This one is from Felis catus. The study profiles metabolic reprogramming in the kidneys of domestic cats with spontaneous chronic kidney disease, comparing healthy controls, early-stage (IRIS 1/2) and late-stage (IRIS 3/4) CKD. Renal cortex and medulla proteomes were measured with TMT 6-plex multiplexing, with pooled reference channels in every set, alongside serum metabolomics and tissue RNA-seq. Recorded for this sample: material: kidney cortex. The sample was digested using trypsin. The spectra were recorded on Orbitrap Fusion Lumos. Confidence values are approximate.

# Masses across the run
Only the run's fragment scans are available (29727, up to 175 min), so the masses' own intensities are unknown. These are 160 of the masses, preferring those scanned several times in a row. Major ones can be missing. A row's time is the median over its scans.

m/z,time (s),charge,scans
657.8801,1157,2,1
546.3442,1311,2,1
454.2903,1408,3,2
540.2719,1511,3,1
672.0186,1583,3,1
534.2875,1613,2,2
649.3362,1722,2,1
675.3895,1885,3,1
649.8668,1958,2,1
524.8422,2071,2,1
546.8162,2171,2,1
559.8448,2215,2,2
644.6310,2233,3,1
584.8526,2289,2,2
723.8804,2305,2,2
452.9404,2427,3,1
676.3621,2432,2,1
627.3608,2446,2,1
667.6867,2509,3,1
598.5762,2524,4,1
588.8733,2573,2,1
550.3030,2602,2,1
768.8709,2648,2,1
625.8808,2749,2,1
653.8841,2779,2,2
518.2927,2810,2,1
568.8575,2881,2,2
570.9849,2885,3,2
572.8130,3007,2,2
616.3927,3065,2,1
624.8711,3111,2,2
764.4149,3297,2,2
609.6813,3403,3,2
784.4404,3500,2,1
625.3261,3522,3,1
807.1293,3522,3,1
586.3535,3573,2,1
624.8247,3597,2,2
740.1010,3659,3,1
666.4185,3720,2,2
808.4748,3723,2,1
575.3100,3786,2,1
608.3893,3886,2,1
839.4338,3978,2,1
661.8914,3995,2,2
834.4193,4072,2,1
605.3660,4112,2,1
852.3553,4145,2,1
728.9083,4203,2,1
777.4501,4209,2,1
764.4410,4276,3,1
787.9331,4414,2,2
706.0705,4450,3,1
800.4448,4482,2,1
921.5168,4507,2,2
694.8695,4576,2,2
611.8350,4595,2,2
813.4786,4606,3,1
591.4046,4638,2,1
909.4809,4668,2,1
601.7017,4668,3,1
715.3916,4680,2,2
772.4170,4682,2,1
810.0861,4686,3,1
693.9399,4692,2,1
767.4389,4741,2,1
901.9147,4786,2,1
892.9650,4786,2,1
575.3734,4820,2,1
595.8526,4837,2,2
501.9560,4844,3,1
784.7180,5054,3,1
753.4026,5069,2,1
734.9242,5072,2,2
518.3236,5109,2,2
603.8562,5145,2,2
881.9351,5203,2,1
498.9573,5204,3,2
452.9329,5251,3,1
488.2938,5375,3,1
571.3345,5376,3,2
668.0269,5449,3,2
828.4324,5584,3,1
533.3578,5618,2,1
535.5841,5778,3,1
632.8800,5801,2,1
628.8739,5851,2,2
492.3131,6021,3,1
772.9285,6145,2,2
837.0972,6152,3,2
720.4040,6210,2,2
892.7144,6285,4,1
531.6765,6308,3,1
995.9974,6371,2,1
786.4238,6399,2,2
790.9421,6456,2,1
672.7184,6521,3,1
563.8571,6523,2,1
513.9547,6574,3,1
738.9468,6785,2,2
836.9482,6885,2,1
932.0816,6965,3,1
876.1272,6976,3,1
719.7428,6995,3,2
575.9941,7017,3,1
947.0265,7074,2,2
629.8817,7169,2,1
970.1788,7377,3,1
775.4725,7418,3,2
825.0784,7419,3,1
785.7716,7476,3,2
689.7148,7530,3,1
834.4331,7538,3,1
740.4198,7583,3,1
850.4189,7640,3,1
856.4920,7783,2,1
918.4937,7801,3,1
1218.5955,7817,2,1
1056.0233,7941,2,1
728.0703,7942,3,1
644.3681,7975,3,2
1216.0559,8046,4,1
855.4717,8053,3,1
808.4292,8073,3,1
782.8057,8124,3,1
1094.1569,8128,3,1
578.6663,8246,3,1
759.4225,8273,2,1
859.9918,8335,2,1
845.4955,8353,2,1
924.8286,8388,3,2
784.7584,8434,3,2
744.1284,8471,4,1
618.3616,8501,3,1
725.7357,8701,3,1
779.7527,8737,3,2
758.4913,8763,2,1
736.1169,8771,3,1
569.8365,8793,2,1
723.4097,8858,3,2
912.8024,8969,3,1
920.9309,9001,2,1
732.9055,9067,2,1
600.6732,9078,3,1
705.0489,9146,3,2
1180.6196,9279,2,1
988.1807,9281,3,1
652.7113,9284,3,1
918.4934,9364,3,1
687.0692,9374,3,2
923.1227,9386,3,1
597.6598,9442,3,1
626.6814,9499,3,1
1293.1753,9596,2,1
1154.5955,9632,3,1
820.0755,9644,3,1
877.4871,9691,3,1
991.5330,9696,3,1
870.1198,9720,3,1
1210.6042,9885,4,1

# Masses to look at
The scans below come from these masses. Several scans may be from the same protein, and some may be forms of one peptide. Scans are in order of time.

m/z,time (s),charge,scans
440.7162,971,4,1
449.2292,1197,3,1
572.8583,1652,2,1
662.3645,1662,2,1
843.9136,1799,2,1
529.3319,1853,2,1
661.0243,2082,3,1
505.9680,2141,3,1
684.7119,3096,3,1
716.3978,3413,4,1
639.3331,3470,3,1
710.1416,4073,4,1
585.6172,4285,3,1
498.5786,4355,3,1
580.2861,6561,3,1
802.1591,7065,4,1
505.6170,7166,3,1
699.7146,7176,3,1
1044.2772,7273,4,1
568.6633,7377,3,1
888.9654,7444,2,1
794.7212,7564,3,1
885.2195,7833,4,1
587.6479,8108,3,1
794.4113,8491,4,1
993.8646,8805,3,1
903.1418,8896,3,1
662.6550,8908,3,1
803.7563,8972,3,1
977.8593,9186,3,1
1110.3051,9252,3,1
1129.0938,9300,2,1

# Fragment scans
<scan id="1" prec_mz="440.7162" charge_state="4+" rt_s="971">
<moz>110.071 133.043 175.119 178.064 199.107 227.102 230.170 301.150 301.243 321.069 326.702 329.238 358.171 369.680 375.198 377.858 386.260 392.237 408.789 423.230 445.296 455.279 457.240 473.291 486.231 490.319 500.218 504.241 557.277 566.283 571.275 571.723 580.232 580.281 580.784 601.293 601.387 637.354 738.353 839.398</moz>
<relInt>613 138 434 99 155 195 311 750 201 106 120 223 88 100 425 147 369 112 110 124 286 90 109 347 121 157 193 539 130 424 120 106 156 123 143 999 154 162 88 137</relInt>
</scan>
Assignment: VGSK(tmt)C(cam)C(cam)THPEAER - firm, 99%
Source protein: Albumin (ALB, P49064)
Fragment assignments:
110.071 → imm. H
133.043 → imm. C(cam)
175.119 → y1
199.107 → int PE-CO
227.102 → int PE
230.170 → intact tag
301.150 → y5^2
321.069 → int C(cam)C(cam)
358.171 → y3-NH3
369.680 → y6^2
375.198 → y3
445.296 → int SK(tmt)
486.231 → b11^3
500.218 → y8^2
504.241 → y4
571.275 → b8-H2O^2
571.723 → y9-NH3^2
580.232 → y9^2
580.281 → b8^2
580.784 → b8^2 13C
601.293 → y5
601.387 → b4
738.353 → y6
839.398 → y7

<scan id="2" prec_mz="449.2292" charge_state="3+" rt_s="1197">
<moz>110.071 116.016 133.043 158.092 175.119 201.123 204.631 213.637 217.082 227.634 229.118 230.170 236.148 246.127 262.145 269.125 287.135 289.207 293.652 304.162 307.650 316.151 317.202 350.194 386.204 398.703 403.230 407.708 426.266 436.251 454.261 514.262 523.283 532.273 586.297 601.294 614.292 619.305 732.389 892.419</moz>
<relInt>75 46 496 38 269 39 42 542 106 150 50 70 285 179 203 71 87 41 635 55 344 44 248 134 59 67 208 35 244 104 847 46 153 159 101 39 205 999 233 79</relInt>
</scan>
Assignment: (tmt)-SHC(cam)ISEVER - firm, 99%
Source protein: Albumin (ALB, P49064)
Fragment assignments:
110.071 → imm. H
133.043 → imm. C(cam)
158.092 → y1-NH3
175.119 → y1
201.123 → int IS
217.082 → int SE
227.634 → b2^2
229.118 → int EV
230.170 → intact tag
287.135 → y2-NH3
289.207 → a1
304.162 → y2
307.650 → b3^2
316.151 → int SEV
317.202 → b1
386.204 → y3-NH3
398.703 → b5-H2O^2
403.230 → y3
407.708 → b5^2
426.266 → a2
436.251 → b2-H2O
454.261 → b2
514.262 → y4-H2O
532.273 → y4
586.297 → a3
601.294 → y5-H2O
614.292 → b3
619.305 → y5
732.389 → y6
892.419 → y7

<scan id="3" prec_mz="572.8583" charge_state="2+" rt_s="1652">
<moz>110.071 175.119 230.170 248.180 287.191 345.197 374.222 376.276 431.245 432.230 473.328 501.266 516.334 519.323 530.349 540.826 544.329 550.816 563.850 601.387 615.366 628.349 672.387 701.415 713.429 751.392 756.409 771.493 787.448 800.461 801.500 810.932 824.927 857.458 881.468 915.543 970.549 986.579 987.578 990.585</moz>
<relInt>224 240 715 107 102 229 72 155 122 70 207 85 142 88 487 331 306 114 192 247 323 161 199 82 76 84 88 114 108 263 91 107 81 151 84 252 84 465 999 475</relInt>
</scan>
Assignment: (tmt)-GSGLAGPK(tmt) - firm, 99%
Source protein: Wiskott-Aldrich syndrome protein family member (WASF2, A0ABI8ANI2)
Fragment assignments:
230.170 → intact tag
287.191 → b1
374.222 → b2
376.276 → y1
431.245 → b3
473.328 → y2
516.334 → a4
530.349 → y3
544.329 → b4
563.850 → parent-H2O^2
601.387 → y4
615.366 → b5
672.387 → b6
771.493 → y6

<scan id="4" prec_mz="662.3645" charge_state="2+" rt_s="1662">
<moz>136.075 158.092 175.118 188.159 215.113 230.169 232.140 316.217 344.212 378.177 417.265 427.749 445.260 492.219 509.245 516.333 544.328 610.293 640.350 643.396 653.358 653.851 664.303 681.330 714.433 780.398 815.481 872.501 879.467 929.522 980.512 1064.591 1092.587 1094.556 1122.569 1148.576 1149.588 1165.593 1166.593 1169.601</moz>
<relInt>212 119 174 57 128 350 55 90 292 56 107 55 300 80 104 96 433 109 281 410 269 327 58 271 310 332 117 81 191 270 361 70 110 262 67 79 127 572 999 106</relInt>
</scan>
Assignment: (tmt)-NTVVATGGYGR - firm, 99%
Source protein: Succinate dehydrogenase [ubiquinone] flavoprotein subunit, mitochondrial (SDHA, A0ABI7VTC6)
Fragment assignments:
136.075 → imm. Y
158.092 → y1-NH3
175.118 → y1
215.113 → y2-NH3
230.169 → intact tag
232.140 → y2
316.217 → a1
344.212 → b1
378.177 → y3-NH3
417.265 → a2
445.260 → b2
492.219 → y5-NH3
509.245 → y5
516.333 → a3
544.328 → b3
610.293 → y6
643.396 → b4
653.358 → parent-H2O^2
653.851 → parent-NH3^2
664.303 → y7-NH3
681.330 → y7
714.433 → b5
780.398 → y8
815.481 → b6
872.501 → b7
879.467 → y9
929.522 → b8
980.512 → y10
1064.591 → a9
1092.587 → b9

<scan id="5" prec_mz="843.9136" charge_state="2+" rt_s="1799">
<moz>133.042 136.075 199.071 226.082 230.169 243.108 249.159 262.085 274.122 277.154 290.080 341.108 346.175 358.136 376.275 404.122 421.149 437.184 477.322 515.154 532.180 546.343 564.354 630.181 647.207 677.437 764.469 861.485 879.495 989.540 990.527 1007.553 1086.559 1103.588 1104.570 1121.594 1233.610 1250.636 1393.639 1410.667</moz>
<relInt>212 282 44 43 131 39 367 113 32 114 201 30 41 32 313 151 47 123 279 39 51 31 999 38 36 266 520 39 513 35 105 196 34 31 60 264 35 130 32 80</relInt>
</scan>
Assignment: YIC(cam)ENQDSISTK(tmt) - firm, 99%
Source protein: Albumin (ALB, P49064)
Fragment assignments:
133.042 → imm. C(cam)
136.075 → imm. Y
230.169 → intact tag
243.108 → int NQ
249.159 → a2
262.085 → int C(cam)E-CO
274.122 → int IC(cam)
277.154 → b2
290.080 → int C(cam)E
358.136 → int NQD
376.275 → y1
404.122 → int C(cam)EN
437.184 → b3
477.322 → y2
532.180 → int C(cam)ENQ
546.343 → y3-H2O
564.354 → y3
677.437 → y4
764.469 → y5
861.485 → y6-H2O
879.495 → y6
989.540 → y7-H2O
990.527 → y7-NH3
1007.553 → y7
1103.588 → y8-H2O
1104.570 → y8-NH3
1121.594 → y8
1233.610 → y9-NH3
1250.636 → y9
1393.639 → y10-NH3
1410.667 → y10

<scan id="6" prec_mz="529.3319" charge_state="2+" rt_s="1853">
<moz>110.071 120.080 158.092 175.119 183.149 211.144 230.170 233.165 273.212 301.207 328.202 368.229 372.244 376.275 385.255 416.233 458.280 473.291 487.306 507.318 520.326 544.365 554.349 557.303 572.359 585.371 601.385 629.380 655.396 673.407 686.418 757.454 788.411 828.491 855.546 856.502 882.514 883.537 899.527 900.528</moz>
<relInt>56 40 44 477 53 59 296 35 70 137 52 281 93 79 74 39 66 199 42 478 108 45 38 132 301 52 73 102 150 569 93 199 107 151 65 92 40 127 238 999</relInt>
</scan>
Assignment: (tmt)-AATVTPLR - firm, 99%
Source protein: proton-translocating NAD(P)(+) transhydrogenase (NNT, A0ABI7ZK95)
Fragment assignments:
158.092 → y1-NH3
175.119 → y1
183.149 → int PL-CO
211.144 → int PL
230.170 → intact tag
273.212 → a1
301.207 → b1
368.229 → y3-NH3
372.244 → b2
385.255 → y3
473.291 → b3
520.326 → parent-H2O^2
544.365 → a4
554.349 → b4-H2O
572.359 → b4
585.371 → y5
655.396 → b5-H2O
673.407 → b5
686.418 → y6
757.454 → y7
855.546 → a7
883.537 → b7

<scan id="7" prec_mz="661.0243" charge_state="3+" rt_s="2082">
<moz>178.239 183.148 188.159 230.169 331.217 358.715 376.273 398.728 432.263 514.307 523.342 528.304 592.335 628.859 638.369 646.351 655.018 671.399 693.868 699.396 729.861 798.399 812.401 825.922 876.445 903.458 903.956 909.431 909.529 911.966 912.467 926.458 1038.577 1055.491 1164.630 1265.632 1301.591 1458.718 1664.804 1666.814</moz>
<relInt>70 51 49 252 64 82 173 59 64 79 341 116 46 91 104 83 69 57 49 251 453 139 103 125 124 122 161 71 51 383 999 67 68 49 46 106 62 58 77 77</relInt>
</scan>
Assignment: (tmt)-TTQRPLEQC(cam)DFK(tmt) - firm, 99%
Source protein: Cathelicidin antimicrobial peptide C-terminal domain-containing protein (CAMP, A0ABI8AQL2)
Fragment assignments:
230.169 → intact tag
331.217 → b1
358.715 → b4^2
376.273 → y1
398.728 → b5-NH3^2
432.263 → b2
523.342 → y2
528.304 → b7^2
592.335 → b8^2
638.369 → y3
655.018 → parent-H2O^3
699.396 → b4-NH3
729.861 → b10^2
798.399 → y4
825.922 → y11^2
909.431 → y5-NH3
909.529 → b6-NH3
926.458 → y5
1038.577 → b7-NH3
1055.491 → y6
1265.632 → y8
1458.718 → b10

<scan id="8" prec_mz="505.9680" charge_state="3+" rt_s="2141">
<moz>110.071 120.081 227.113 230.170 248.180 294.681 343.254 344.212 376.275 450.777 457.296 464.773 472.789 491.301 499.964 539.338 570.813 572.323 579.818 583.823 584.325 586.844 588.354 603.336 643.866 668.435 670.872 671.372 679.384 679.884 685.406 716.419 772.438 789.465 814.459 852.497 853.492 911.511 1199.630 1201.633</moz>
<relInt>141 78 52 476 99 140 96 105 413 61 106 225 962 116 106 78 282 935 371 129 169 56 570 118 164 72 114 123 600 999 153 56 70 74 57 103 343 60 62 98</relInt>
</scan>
Assignment: (tmt)-NLDISRPDK(tmt) - firm, 99%
Source protein: Dolichyl-diphosphooligosaccharide--protein glycosyltransferase subunit STT3A (STT3A, A0ABI7XW83)
Fragment assignments:
230.170 → intact tag
294.681 → y3^2
344.212 → b1
376.275 → y1
457.296 → b2
464.773 → b6^2
472.789 → y6^2
491.301 → y2
499.964 → parent-H2O^3
570.813 → b8^2
572.323 → b3
586.844 → y8^2
588.354 → y3
685.406 → b4
772.438 → b5
814.459 → y5-NH3
911.511 → b6-NH3

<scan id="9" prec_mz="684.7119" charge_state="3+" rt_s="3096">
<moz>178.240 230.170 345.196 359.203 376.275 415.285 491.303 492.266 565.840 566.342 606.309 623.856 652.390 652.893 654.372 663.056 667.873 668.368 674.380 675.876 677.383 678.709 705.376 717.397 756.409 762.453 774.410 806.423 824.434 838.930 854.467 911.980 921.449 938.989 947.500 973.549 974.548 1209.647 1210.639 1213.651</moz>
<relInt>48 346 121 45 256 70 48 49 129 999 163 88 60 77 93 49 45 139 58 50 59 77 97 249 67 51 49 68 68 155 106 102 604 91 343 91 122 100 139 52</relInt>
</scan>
Assignment: no confident match

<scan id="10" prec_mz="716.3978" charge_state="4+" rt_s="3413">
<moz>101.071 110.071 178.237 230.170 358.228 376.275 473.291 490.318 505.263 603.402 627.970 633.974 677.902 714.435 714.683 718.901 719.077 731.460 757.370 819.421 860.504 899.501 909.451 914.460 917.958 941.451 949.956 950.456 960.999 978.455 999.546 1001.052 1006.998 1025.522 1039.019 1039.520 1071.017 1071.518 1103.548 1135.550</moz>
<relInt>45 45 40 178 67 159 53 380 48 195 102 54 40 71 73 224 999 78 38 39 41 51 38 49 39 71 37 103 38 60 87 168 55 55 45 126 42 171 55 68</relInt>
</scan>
Assignment: unassigned

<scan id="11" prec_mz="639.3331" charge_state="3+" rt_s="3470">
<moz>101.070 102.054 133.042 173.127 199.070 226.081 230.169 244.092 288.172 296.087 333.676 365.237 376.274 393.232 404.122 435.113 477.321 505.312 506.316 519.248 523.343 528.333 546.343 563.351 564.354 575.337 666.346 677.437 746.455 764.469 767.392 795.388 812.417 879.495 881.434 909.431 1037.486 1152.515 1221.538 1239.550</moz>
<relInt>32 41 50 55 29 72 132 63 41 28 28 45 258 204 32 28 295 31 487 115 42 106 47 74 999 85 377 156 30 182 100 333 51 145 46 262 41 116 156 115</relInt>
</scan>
Compared with scan 5, the neutral mass is about 229.16 Da heavier. Shared peaks include scan 5's y1, y2, y3, y4, y5 and y6. Shifted by that mass: that scan's b2 to 506.316, b3 to 666.346.
Assignment: (tmt)-YIC(cam)ENQDSISTK(tmt) - firm, 99%
Source protein: Albumin (ALB, P49064)
Fragment assignments:
101.070 → imm. Q
102.054 → imm. E
133.042 → imm. C(cam)
226.081 → int EN-H2O
230.169 → intact tag
244.092 → int EN
365.237 → a1
376.274 → y1
393.232 → b1
404.122 → int C(cam)EN
477.321 → y2
506.316 → b2
546.343 → y3-H2O
564.354 → y3
666.346 → b3
677.437 → y4
746.455 → y5-H2O
764.469 → y5
767.392 → a4
795.388 → b4
879.495 → y6
881.434 → a5
909.431 → b5
1037.486 → b6
1152.515 → b7
1221.538 → b8-H2O
1239.550 → b8

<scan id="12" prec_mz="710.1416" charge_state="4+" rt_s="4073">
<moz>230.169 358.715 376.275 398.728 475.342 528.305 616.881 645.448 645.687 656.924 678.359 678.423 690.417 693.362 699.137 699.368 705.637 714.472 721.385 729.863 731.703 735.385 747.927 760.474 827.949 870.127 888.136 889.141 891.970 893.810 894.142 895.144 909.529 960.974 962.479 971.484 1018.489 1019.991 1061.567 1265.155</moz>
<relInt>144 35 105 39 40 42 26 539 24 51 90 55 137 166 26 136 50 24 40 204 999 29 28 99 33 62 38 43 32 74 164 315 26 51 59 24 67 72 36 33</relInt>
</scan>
Relative to scan 7, the neutral mass is about 856.49 Da heavier. Recurring here: that scan's b4^2, b7^2, b10^2 and y1.
Assignment: (tmt)-TTQRPLEQC(cam)DFK(tmt)DN(deam)GLVK(tmt) - firm, 99%
Source protein: Cathelicidin antimicrobial peptide C-terminal domain-containing protein (CAMP, A0ABI8AQL2)
Fragment assignments:
230.169 → intact tag
358.715 → b4^2
376.275 → y1
398.728 → b5-NH3^2
475.342 → y2
528.305 → b7^2
616.881 → y7^2
645.448 → y4
690.417 → y8^2
693.362 → b13^3
705.637 → parent-H2O^4
729.863 → b10^2
731.703 → b14^3
735.385 → int DFK(tmt)D
747.927 → y9^2
760.474 → y5
827.949 → y10^2
891.970 → y11^2
909.529 → b6-NH3
1061.567 → y14^2

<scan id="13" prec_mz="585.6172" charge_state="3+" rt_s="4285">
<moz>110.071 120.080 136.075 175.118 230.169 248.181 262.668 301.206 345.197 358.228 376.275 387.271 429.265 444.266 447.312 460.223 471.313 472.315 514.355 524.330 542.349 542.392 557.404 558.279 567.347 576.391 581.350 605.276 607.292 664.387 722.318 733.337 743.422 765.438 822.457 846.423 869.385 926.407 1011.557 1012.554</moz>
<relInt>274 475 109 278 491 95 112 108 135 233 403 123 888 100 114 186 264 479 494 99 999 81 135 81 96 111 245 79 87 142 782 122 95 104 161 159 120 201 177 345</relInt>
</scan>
Assignment: (tmt)-DDFDFGTM(ox)GHVIR - firm, 99%
Source protein: proton-translocating NAD(P)(+) transhydrogenase (NNT, A0ABI7ZK95)
Fragment assignments:
110.071 → imm. H
120.080 → imm. F
175.118 → y1
230.169 → intact tag
262.668 → y4^2
345.197 → b1
387.271 → y3
460.223 → b2
524.330 → y4
581.350 → y5
607.292 → b3
664.387 → y6-CH4SO
722.318 → b4
765.438 → y7-CH4SO
822.457 → y8-CH4SO
869.385 → b5
926.407 → b6

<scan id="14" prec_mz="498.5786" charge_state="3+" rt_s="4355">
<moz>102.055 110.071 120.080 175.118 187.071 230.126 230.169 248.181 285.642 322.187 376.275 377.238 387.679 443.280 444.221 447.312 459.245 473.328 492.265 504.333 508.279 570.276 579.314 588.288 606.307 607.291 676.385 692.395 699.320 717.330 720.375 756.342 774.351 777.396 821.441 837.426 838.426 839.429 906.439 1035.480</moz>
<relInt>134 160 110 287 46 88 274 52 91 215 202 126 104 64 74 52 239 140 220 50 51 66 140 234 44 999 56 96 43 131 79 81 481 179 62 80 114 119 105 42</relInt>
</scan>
Assignment: (tmt)-FN(deam)DLGEEHFR - firm, 99%
Source protein: Albumin (ALB, P49064)
Fragment assignments:
102.055 → imm. E
110.071 → imm. H
120.080 → imm. F
175.118 → y1
187.071 → int GE
230.126 → y3^2
230.169 → intact tag
285.642 → y4-H2O^2
322.187 → y2
377.238 → b1
387.679 → y6^2
444.221 → y7^2
459.245 → y3
492.265 → b2
570.276 → y4-H2O
588.288 → y4
607.291 → b3
699.320 → y5-H2O
717.330 → y5
720.375 → b4
756.342 → y6-H2O
774.351 → y6
777.396 → b5
906.439 → b6
1035.480 → b7

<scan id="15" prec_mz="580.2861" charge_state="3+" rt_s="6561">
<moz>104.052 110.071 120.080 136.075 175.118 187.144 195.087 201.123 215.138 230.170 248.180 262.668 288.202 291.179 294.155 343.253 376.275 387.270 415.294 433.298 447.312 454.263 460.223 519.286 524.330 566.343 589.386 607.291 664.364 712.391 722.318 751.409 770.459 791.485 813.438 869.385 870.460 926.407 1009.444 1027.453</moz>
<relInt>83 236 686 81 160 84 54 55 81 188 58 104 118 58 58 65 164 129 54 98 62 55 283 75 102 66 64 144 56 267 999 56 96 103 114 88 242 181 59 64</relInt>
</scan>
Against scan 13, the neutral mass is about 15.99 Da lighter. Shared peaks include that scan's b3, b4, b5, b6, y1, y3, y4 and y4^2.
Assignment: (tmt)-DDFDFGTMGHVIR - firm, 99%
Source protein: proton-translocating NAD(P)(+) transhydrogenase (NNT, A0ABI7ZK95)
Fragment assignments:
104.052 → imm. M
110.071 → imm. H
120.080 → imm. F
175.118 → y1
195.087 → int GH
230.170 → intact tag
262.668 → y4^2
288.202 → y2
291.179 → y5^2
294.155 → int GHV
387.270 → y3
460.223 → b2
524.330 → y4
607.291 → b3
712.391 → y6
722.318 → b4
813.438 → y7
869.385 → b5
870.460 → y8
926.407 → b6
1009.444 → b7-H2O
1027.453 → b7

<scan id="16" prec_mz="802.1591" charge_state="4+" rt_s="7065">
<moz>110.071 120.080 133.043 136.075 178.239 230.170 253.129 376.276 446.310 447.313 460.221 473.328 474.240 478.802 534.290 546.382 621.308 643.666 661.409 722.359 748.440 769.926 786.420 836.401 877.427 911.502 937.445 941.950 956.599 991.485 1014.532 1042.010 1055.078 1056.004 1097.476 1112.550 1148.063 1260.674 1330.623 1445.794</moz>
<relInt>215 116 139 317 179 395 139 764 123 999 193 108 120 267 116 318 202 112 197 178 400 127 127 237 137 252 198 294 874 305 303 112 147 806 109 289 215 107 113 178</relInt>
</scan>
Assignment: (tmt)-DEFTNTC(cam)PSDK(tmt)EVEIAYSDVAK(tmt) - firm, 99%
Source protein: Chloride intracellular channel protein (CLIC4, A0ABI8AD37)
Fragment assignments:
120.080 → imm. F
133.043 → imm. C(cam)
136.075 → imm. Y
230.170 → intact tag
376.276 → y1
447.313 → y2
474.240 → b2
546.382 → y3
621.308 → b3
661.409 → y4
722.359 → b4
748.440 → y5
786.420 → int PSDK(tmt)E
836.401 → b5
877.427 → b11^2
911.502 → y6
937.445 → b6
941.950 → b12^2
991.485 → b13^2
1055.078 → y15^2
1056.004 → b14^2
1097.476 → b7
1112.550 → b15^2
1148.063 → b16^2
1330.623 → b19^2

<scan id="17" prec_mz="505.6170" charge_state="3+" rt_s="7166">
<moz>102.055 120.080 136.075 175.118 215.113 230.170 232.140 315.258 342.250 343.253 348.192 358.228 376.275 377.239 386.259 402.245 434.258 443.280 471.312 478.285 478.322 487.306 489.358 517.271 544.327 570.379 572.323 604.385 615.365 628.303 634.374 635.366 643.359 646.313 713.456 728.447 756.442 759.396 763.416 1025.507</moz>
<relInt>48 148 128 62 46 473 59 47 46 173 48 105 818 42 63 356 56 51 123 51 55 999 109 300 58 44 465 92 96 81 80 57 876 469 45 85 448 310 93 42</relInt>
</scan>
Assignment: (tmt)-GVGEALLEDGLGR - firm, 99%
Source protein: Lysosomal alpha-mannosidase (MAN2B1, O46432)
Fragment assignments:
102.055 → imm. E
175.118 → y1
215.113 → y2-NH3
230.170 → intact tag
232.140 → y2
386.259 → b2
402.245 → y4
443.280 → b3
517.271 → y5
544.327 → a4
572.323 → b4
615.365 → a5
628.303 → y6-H2O
643.359 → b5
646.313 → y6
728.447 → a6
756.442 → b6
759.396 → y7

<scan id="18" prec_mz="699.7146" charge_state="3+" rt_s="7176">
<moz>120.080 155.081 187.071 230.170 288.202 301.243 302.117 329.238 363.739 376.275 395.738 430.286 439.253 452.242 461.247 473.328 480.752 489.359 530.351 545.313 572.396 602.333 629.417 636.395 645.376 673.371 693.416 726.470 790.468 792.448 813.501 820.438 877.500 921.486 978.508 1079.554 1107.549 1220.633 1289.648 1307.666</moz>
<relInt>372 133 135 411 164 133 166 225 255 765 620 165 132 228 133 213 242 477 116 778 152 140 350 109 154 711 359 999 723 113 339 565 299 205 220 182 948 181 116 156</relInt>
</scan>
Assignment: (tmt)-VTN(deam)GAFTGEISPGM(ox)IK(tmt) - firm, 99%
Source protein: Triosephosphate isomerase (USP5, A0ABI7XRR2)
Fragment assignments:
120.080 → imm. F
155.081 → int PG
187.071 → int GE
230.170 → intact tag
301.243 → a1
302.117 → int PGM(ox)
329.238 → b1
363.739 → y5-CH4SO^2
376.275 → y1
395.738 → y5^2
430.286 → b2
439.253 → y6^2
489.359 → y2
545.313 → b3
572.396 → y3-CH4SO
602.333 → b4
629.417 → y4-CH4SO
636.395 → y3
645.376 → a5
673.371 → b5
693.416 → y4
726.470 → y5-CH4SO
790.468 → y5
792.448 → a6
813.501 → y6-CH4SO
820.438 → b6
877.500 → y6
921.486 → b7
978.508 → b8
1079.554 → a9
1107.549 → b9
1220.633 → b10
1289.648 → b11-H2O
1307.666 → b11

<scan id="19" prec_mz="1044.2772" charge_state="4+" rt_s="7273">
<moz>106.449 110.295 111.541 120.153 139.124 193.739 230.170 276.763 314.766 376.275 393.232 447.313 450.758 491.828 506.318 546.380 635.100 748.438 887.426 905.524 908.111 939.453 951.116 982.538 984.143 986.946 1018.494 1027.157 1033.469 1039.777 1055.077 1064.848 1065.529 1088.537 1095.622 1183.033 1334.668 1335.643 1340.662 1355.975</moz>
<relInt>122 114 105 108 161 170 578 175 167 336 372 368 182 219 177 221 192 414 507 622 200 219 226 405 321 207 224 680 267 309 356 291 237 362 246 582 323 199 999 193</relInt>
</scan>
Relative to scan 16, this peptide measures about 968.47 Da heavier. The peaks in common include that scan's y1, y2, y3, y5 and y15^2.
Assignment: (tmt)-YLTNAYSRDEFTNTC(cam)PSDK(tmt)EVEIAYSDVAK(tmt) - good, 90%
Source protein: Chloride intracellular channel protein (CLIC4, A0ABI8AD37)
Fragment assignments:
230.170 → intact tag
376.275 → y1
393.232 → b1
447.313 → y2
506.318 → b2
546.380 → y3
748.438 → y5
905.524 → y12^2
908.111 → b19^3
951.116 → b20^3
982.538 → y7
984.143 → b21^3
1027.157 → b22^3
1033.469 → b15^2
1039.777 → parent-H2O^4
1055.077 → y15^2
1064.848 → b23^3
1088.537 → b24^3
1095.622 → y8
1183.033 → b18^2

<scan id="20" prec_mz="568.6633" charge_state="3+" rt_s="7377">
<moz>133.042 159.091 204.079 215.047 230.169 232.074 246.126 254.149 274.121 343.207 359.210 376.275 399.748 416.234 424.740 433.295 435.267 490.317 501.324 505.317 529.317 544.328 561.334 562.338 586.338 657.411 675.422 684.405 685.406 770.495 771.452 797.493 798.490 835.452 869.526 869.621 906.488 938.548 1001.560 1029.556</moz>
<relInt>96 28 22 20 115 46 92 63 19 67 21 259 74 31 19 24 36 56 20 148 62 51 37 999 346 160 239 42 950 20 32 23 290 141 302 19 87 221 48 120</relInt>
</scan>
Assignment: (tmt)-EGLGVIAC(cam)IGEK(tmt) - firm, 99%
Source protein: Triosephosphate isomerase (USP5, A0ABI7XRR2)
Fragment assignments:
133.042 → imm. C(cam)
204.079 → int AC(cam)-CO
230.169 → intact tag
232.074 → int AC(cam)
246.126 → int C(cam)I-CO
274.121 → int C(cam)I
359.210 → b1
376.275 → y1
416.234 → b2
501.324 → a3
505.317 → y2
529.317 → b3
544.328 → y3-H2O
562.338 → y3
586.338 → b4
657.411 → y4-H2O
675.422 → y4
685.406 → b5
770.495 → a6
798.490 → b6
835.452 → y5
869.526 → b7
906.488 → y6
1001.560 → y7-H2O
1029.556 → b8

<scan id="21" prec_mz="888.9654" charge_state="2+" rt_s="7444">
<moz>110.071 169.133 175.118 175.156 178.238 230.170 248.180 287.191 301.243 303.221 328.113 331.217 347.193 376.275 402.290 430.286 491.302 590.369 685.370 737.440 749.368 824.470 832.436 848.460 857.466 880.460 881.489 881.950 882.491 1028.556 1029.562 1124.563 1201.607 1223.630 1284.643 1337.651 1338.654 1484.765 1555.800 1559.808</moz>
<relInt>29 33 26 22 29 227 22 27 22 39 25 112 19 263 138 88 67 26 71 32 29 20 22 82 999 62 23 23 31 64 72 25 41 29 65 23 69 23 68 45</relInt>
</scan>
Assignment: (tmt)-TVM(ox)GDFGSFVDK(tmt) - firm, 99%
Source protein: Albumin (ALB, P49064)
Fragment assignments:
230.170 → intact tag
303.221 → a1
331.217 → b1
376.275 → y1
402.290 → a2
430.286 → b2
491.302 → y2
590.369 → y3
685.370 → b5-CH4SO
737.440 → y4
749.368 → b5
824.470 → y5
832.436 → b6-CH4SO
881.489 → y6
1028.556 → y7
1029.562 → y7 13C
1337.651 → b11-CH4SO

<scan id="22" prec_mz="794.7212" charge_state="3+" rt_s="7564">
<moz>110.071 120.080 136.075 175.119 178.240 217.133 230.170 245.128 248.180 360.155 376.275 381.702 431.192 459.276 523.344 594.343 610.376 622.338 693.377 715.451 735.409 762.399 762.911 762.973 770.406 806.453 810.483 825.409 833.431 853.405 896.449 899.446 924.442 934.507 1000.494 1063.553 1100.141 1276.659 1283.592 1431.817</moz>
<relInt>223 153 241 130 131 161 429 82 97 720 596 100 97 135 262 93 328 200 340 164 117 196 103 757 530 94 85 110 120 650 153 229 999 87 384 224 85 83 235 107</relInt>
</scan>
Assignment: (tmt)-TQYAC(cam)APFDVTEC(cam)SFK(tmt) - firm, 99%
Source protein: Insulin like growth factor 2 receptor (IGF2R, A0ABI7ZK70)
Fragment assignments:
120.080 → imm. F
136.075 → imm. Y
217.133 → int PF-CO
230.170 → intact tag
245.128 → int PF
360.155 → int PFD
376.275 → y1
431.192 → int APFD
459.276 → b2
523.344 → y2
594.343 → a3
610.376 → y3
622.338 → b3
693.377 → b4
770.406 → y4
825.409 → a5
853.405 → b5
896.449 → a6
899.446 → y5
924.442 → b6
1000.494 → y6
1283.592 → b9

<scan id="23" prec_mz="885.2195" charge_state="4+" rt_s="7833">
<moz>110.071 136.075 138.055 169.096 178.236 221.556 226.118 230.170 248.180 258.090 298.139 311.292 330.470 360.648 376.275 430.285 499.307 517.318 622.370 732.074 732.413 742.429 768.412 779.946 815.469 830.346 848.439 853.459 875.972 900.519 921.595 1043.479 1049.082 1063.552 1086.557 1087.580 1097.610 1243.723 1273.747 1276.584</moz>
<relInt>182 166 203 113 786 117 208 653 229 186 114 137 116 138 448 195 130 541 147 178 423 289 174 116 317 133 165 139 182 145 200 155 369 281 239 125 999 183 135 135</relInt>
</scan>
Assignment: (tmt)-SLSPQAGSEPC(cam)PPEAAVC(cam)LLGSSK(tmt)PVNLGR isolated at M+1 - good, 90%
Source protein: Insulin like growth factor 2 receptor (IGF2R, A0ABI7ZK70)
Fragment assignments:
230.170 → intact tag
298.139 → int PEA
430.285 → b2
499.307 → b3-H2O
517.318 → b3
622.370 → y10^2
732.074 → y19^3
732.413 → y19^3 13C
742.429 → b5
815.469 → y13^2
853.459 → b7-NH3
900.519 → y15^2
1049.082 → y18^2
1086.557 → b9
1097.610 → y19^2
1243.723 → y10

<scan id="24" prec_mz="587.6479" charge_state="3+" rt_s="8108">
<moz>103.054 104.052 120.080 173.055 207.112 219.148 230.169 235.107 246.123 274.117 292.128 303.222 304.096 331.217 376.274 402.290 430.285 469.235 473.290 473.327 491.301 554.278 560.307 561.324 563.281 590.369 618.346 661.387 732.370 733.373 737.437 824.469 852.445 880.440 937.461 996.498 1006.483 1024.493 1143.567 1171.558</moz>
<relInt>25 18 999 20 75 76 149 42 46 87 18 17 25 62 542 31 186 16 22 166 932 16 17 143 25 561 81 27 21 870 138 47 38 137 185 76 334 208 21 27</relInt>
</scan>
Relative to scan 21, this peptide measures about 15.99 Da lighter. Shared peaks include scan 21's b1, b2, y1, y2, y3, y4 and y5. Moved by the same mass: that scan's b5 to 733.373.
Assignment: (tmt)-TVMGDFGSFVDK(tmt) - firm, 99%
Source protein: Albumin (ALB, P49064)
Fragment assignments:
104.052 → imm. M
120.080 → imm. F
173.055 → int GD
207.112 → int SF-CO
230.169 → intact tag
235.107 → int SF
274.117 → int FGS-H2O
292.128 → int FGS
303.222 → a1
304.096 → int MGD
331.217 → b1
376.274 → y1
402.290 → a2
430.285 → b2
473.290 → y2-H2O
491.301 → y2
561.324 → b3
590.369 → y3
618.346 → b4
733.373 → b5
737.437 → y4
824.469 → y5
852.445 → a6
880.440 → b6
937.461 → b7
996.498 → a8
1006.483 → b8-H2O
1024.493 → b8
1143.567 → a9
1171.558 → b9

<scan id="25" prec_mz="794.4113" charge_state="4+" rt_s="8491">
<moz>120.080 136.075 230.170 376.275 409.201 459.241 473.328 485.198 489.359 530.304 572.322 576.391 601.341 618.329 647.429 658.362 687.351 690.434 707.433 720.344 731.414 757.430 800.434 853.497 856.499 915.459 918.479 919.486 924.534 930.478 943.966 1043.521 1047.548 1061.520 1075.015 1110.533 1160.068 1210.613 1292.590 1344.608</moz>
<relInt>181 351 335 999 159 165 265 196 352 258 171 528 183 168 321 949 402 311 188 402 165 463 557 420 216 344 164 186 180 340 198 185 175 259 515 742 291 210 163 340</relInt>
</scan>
Assignment: (tmt)-VSDSISTQYPVVDHEFDAVVVGAGGAGLR - good, 90%
Source protein: Succinate dehydrogenase [ubiquinone] flavoprotein subunit, mitochondrial (SDHA, A0ABI7VTC6)
Fragment assignments:
120.080 → imm. F
136.075 → imm. Y
230.170 → intact tag
530.304 → y6
601.341 → y7
618.329 → b4
658.362 → y8
731.414 → b5
757.430 → y9
800.434 → b6-H2O
856.499 → y10
919.486 → b7
943.966 → b15^2
1047.548 → b8
1075.015 → b17^2
1110.533 → b18^2
1160.068 → b19^2
1210.613 → b9

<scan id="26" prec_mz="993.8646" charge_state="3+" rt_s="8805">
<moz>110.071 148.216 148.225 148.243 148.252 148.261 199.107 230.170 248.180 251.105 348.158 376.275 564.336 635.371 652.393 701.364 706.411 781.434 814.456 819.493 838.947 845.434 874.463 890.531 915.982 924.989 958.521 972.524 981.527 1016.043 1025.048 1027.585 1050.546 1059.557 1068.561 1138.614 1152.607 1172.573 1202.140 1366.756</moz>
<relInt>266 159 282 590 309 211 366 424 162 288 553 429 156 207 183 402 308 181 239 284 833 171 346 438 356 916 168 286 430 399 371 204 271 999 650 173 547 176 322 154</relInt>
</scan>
Assignment: (tmt)-INEDIGQGDLSELPELHALAAGMK(tmt) - good, 90%
Source protein: Acyl-coenzyme A oxidase (ACOX1, A0ABI8AGI4)
Fragment assignments:
110.071 → imm. H
230.170 → intact tag
376.275 → y1
564.336 → y3
635.371 → y4
701.364 → b4
706.411 → y5
814.456 → b5
819.493 → y6
890.531 → y7
981.527 → b7-H2O
1027.585 → y8
1366.756 → y11

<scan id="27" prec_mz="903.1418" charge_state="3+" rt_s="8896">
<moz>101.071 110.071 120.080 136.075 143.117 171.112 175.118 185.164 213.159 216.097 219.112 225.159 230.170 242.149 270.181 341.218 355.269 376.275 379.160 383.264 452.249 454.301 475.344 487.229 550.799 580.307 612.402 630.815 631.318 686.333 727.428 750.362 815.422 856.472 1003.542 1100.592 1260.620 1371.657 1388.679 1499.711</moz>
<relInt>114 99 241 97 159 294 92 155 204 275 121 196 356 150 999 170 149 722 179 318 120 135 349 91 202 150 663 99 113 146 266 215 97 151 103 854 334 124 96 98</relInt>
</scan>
Assignment: GLVLVAFSQYLQQC(cam)PFEDHVK(tmt) - firm, 99%
Source protein: Albumin (ALB, P49064)
Fragment assignments:
101.071 → imm. Q
110.071 → imm. H
120.080 → imm. F
136.075 → imm. Y
143.117 → a2
171.112 → b2
185.164 → int LV-CO
213.159 → int LV
216.097 → int SQ
219.112 → int AF
230.170 → intact tag
242.149 → int LQ
270.181 → b3
355.269 → a4
376.275 → y1
379.160 → int SQY
383.264 → b4
475.344 → y2
550.799 → y7^2
612.402 → y3
630.815 → y8^2
631.318 → y8^2 13C
686.333 → y9-NH3^2
727.428 → y4
750.362 → y10-NH3^2
815.422 → y11^2
856.472 → y5
1003.542 → y6
1100.592 → y7
1260.620 → y8
1371.657 → y9-NH3
1388.679 → y9
1499.711 → y10-NH3

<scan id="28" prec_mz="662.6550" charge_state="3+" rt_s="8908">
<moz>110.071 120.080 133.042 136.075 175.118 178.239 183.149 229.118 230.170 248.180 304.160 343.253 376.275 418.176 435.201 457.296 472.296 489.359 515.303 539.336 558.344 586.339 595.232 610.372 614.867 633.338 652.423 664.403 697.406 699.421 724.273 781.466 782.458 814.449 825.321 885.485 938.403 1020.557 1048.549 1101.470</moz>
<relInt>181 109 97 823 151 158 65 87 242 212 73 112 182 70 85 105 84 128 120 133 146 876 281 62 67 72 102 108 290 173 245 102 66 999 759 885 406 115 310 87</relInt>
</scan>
Assignment: (tmt)-LNEIDAYLTEC(cam)MER - firm, 99%
Source protein: Ectonucleoside triphosphate diphosphohydrolase 1 (ENTPD1, A0ABI7WXF9)
Fragment assignments:
133.042 → imm. C(cam)
136.075 → imm. Y
175.118 → y1
229.118 → int ID
230.170 → intact tag
304.160 → y2
343.253 → b1
418.176 → y3-NH3
435.201 → y3
457.296 → b2
558.344 → a3
586.339 → b3
595.232 → y4
699.421 → b4
724.273 → y5
814.449 → b5
825.321 → y6
885.485 → b6
938.403 → y7
1020.557 → a7
1048.549 → b7
1101.470 → y8

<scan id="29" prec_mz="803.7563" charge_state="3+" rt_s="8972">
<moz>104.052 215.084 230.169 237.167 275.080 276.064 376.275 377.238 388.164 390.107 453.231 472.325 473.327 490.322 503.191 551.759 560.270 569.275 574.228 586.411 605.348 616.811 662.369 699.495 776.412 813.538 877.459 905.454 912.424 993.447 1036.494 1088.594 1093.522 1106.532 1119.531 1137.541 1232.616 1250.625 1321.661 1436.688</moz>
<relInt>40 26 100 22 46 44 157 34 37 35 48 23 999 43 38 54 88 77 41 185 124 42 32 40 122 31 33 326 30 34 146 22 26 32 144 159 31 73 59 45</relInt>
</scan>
Assignment: (tmt)-FLDGNEMTLADC(cam)NLLPK(tmt) - firm, 99%
Source protein: Chloride intracellular channel protein (CLIC4, A0ABI8AD37)
Fragment assignments:
104.052 → imm. M
230.169 → intact tag
237.167 → y2^2
275.080 → int C(cam)N
276.064 → int DC(cam)
376.275 → y1
377.238 → b1
388.164 → int C(cam)NL
390.107 → int DC(cam)N
473.327 → y2
490.322 → b2
503.191 → int DC(cam)NL
586.411 → y3
605.348 → b3
662.369 → b4
699.495 → y4
776.412 → b5
813.538 → y5
877.459 → a6
905.454 → b6
1036.494 → b7
1088.594 → y7
1119.531 → b8-H2O
1137.541 → b8
1232.616 → b9-H2O
1250.625 → b9
1321.661 → b10
1436.688 → b11

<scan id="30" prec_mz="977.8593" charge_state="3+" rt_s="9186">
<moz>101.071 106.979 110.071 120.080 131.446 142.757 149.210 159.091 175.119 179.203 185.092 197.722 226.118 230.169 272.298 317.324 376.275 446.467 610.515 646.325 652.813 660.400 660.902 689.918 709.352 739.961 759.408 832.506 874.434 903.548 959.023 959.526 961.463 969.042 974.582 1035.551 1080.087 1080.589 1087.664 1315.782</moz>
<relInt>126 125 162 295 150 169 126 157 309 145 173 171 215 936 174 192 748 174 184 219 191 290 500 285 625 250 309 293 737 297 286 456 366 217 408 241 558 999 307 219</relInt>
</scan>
Assignment: (tmt)-SEEALDSSQQLQADILAATQNLK(tmt) - good, 90%
Source protein: Transmembrane protein 119 (TMEM119, A0ABI8A1L8)
Fragment assignments:
101.071 → imm. Q
230.169 → intact tag
376.275 → y1
646.325 → b4
759.408 → b5
832.506 → y5
874.434 → b6
903.548 → y6
961.463 → b7
974.582 → y7
1087.664 → y8
1315.782 → y10

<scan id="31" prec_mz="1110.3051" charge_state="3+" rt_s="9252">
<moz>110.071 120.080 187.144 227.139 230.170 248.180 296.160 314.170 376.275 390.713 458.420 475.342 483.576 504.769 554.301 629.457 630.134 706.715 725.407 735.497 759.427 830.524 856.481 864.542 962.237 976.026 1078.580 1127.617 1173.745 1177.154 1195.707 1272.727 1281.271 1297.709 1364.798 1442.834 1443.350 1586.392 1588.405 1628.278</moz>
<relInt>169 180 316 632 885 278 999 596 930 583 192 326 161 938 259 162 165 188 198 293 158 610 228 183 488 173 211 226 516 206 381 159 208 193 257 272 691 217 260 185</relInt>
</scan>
Assignment: (ac)-ALSMPLNGLK(tmt)EEDK(tmt)EPVIELFVK(tmt) - good, 90%
Source protein: Chloride intracellular channel protein (CLIC4, A0ABI8AD37)
Fragment assignments:
120.080 → imm. F
227.139 → b2
230.170 → intact tag
296.160 → b3-H2O
314.170 → b3
376.275 → y1
475.342 → y2
735.497 → y4
830.524 → y10^2
864.542 → y5
1078.580 → b15^2
1173.745 → y8
1195.707 → y14^2
1297.709 → b19^2

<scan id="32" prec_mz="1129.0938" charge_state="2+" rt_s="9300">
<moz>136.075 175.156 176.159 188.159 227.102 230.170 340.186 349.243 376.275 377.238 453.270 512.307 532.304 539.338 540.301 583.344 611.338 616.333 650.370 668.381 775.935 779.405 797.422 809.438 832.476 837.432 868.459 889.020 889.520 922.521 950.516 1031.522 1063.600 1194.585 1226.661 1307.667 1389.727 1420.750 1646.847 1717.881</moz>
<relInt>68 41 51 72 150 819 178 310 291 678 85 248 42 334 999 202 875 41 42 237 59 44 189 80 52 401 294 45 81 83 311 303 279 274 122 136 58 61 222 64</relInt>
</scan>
Assignment: (tmt)-FYAPELLYYAEEYK(tmt) - firm, 99%
Source protein: Albumin (ALB, P49064)
Fragment assignments:
136.075 → imm. Y
227.102 → int PE
230.170 → intact tag
340.186 → int PEL
349.243 → a1
376.275 → y1
377.238 → b1
453.270 → int PELL
512.307 → a2
539.338 → y2
540.301 → b2
583.344 → a3
611.338 → b3
616.333 → int PELLY
650.370 → y3-H2O
668.381 → y3
779.405 → y4-H2O
797.422 → y4
809.438 → a5
837.432 → b5
868.459 → y5
922.521 → a6
950.516 → b6
1031.522 → y6
1063.600 → b7
1194.585 → y7
1226.661 → b8
1307.667 → y8
1389.727 → b9
1420.750 → y9
1646.847 → y11
1717.881 → y12

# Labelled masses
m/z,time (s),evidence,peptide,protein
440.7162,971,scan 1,VGSK(tmt)C(cam)C(cam)THPEAER,ALB
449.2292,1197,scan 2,(tmt)-SHC(cam)ISEVER,ALB
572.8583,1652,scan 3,(tmt)-GSGLAGPK(tmt),WASF2
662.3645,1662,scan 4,(tmt)-NTVVATGGYGR,SDHA
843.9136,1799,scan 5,YIC(cam)ENQDSISTK(tmt),ALB
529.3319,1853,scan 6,(tmt)-AATVTPLR,NNT
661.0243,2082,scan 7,(tmt)-TTQRPLEQC(cam)DFK(tmt),CAMP
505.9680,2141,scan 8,(tmt)-NLDISRPDK(tmt),STT3A
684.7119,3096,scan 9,no label,-
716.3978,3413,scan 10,no label,-
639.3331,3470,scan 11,(tmt)-YIC(cam)ENQDSISTK(tmt),ALB
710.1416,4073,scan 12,(tmt)-TTQRPLEQC(cam)DFK(tmt)DN(deam)GLVK(tmt),CAMP
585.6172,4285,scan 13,(tmt)-DDFDFGTM(ox)GHVIR,NNT
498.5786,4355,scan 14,(tmt)-FN(deam)DLGEEHFR,ALB
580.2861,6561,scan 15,(tmt)-DDFDFGTMGHVIR,NNT
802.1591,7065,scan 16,(tmt)-DEFTNTC(cam)PSDK(tmt)EVEIAYSDVAK(tmt),CLIC4
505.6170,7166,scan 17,(tmt)-GVGEALLEDGLGR,MAN2B1
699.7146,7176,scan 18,(tmt)-VTN(deam)GAFTGEISPGM(ox)IK(tmt),USP5
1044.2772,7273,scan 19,(tmt)-YLTNAYSRDEFTNTC(cam)PSDK(tmt)EVEIAYSDVAK(tmt),CLIC4
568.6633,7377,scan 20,(tmt)-EGLGVIAC(cam)IGEK(tmt),USP5
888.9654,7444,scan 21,(tmt)-TVM(ox)GDFGSFVDK(tmt),ALB
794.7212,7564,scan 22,(tmt)-TQYAC(cam)APFDVTEC(cam)SFK(tmt),IGF2R
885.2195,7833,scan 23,(tmt)-SLSPQAGSEPC(cam)PPEAAVC(cam)LLGSSK(tmt)PVNLGR isolated at M+1,IGF2R
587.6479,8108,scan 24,(tmt)-TVMGDFGSFVDK(tmt),ALB
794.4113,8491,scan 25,(tmt)-VSDSISTQYPVVDHEFDAVVVGAGGAGLR,SDHA
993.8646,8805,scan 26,(tmt)-INEDIGQGDLSELPELHALAAGMK(tmt),ACOX1
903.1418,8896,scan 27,GLVLVAFSQYLQQC(cam)PFEDHVK(tmt),ALB
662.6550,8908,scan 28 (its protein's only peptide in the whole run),(tmt)-LNEIDAYLTEC(cam)MER,ENTPD1 (rests on one peptide)
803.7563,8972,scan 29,(tmt)-FLDGNEMTLADC(cam)NLLPK(tmt),CLIC4
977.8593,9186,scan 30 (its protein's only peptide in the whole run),(tmt)-SEEALDSSQQLQADILAATQNLK(tmt),TMEM119 (rests on one peptide)
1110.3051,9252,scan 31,(ac)-ALSMPLNGLK(tmt)EEDK(tmt)EPVIELFVK(tmt),CLIC4
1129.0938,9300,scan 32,(tmt)-FYAPELLYYAEEYK(tmt),ALB

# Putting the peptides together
- Scans 1, 2, 5, 11, 14, 21, 24, 27 and 32: 7 peptides of Albumin (ALB, P49064). These scans cover residues 35-65, 173-186, 287-298, 311-319, 457-469 and 570-581 of its 608 residues.
- Scans 4 and 25: 2 peptides of Succinate dehydrogenase [ubiquinone] flavoprotein subunit, mitochondrial (SDHA, A0ABI7VTC6). These scans cover residues 59-87 and 263-273 of its 676 residues.
- Scans 6, 13 and 15: 2 peptides of proton-translocating NAD(P)(+) transhydrogenase (NNT, A0ABI7ZK95). These scans cover residues 414-426 and 465-472 of its 1088 residues.
- Scans 7 and 12: 2 peptides of Cathelicidin antimicrobial peptide C-terminal domain-containing protein (CAMP, A0ABI8AQL2). These scans cover residues 121-138 of its 204 residues.
- Scans 16, 19, 29 and 31: 4 peptides of Chloride intracellular channel protein (CLIC4, A0ABI8AD37). These scans cover residues 2-24, 178-194 and 220-249 of its 253 residues.
- Scans 18 and 20: 2 peptides of Triosephosphate isomerase (USP5, A0ABI7XRR2). These scans cover residues 911-926 and 961-972 of its 1090 residues.
- Scans 22 and 23: 2 peptides of Insulin like growth factor 2 receptor (IGF2R, A0ABI7ZK70). These scans cover residues 1361-1376 and 1414-1443 of its 2587 residues.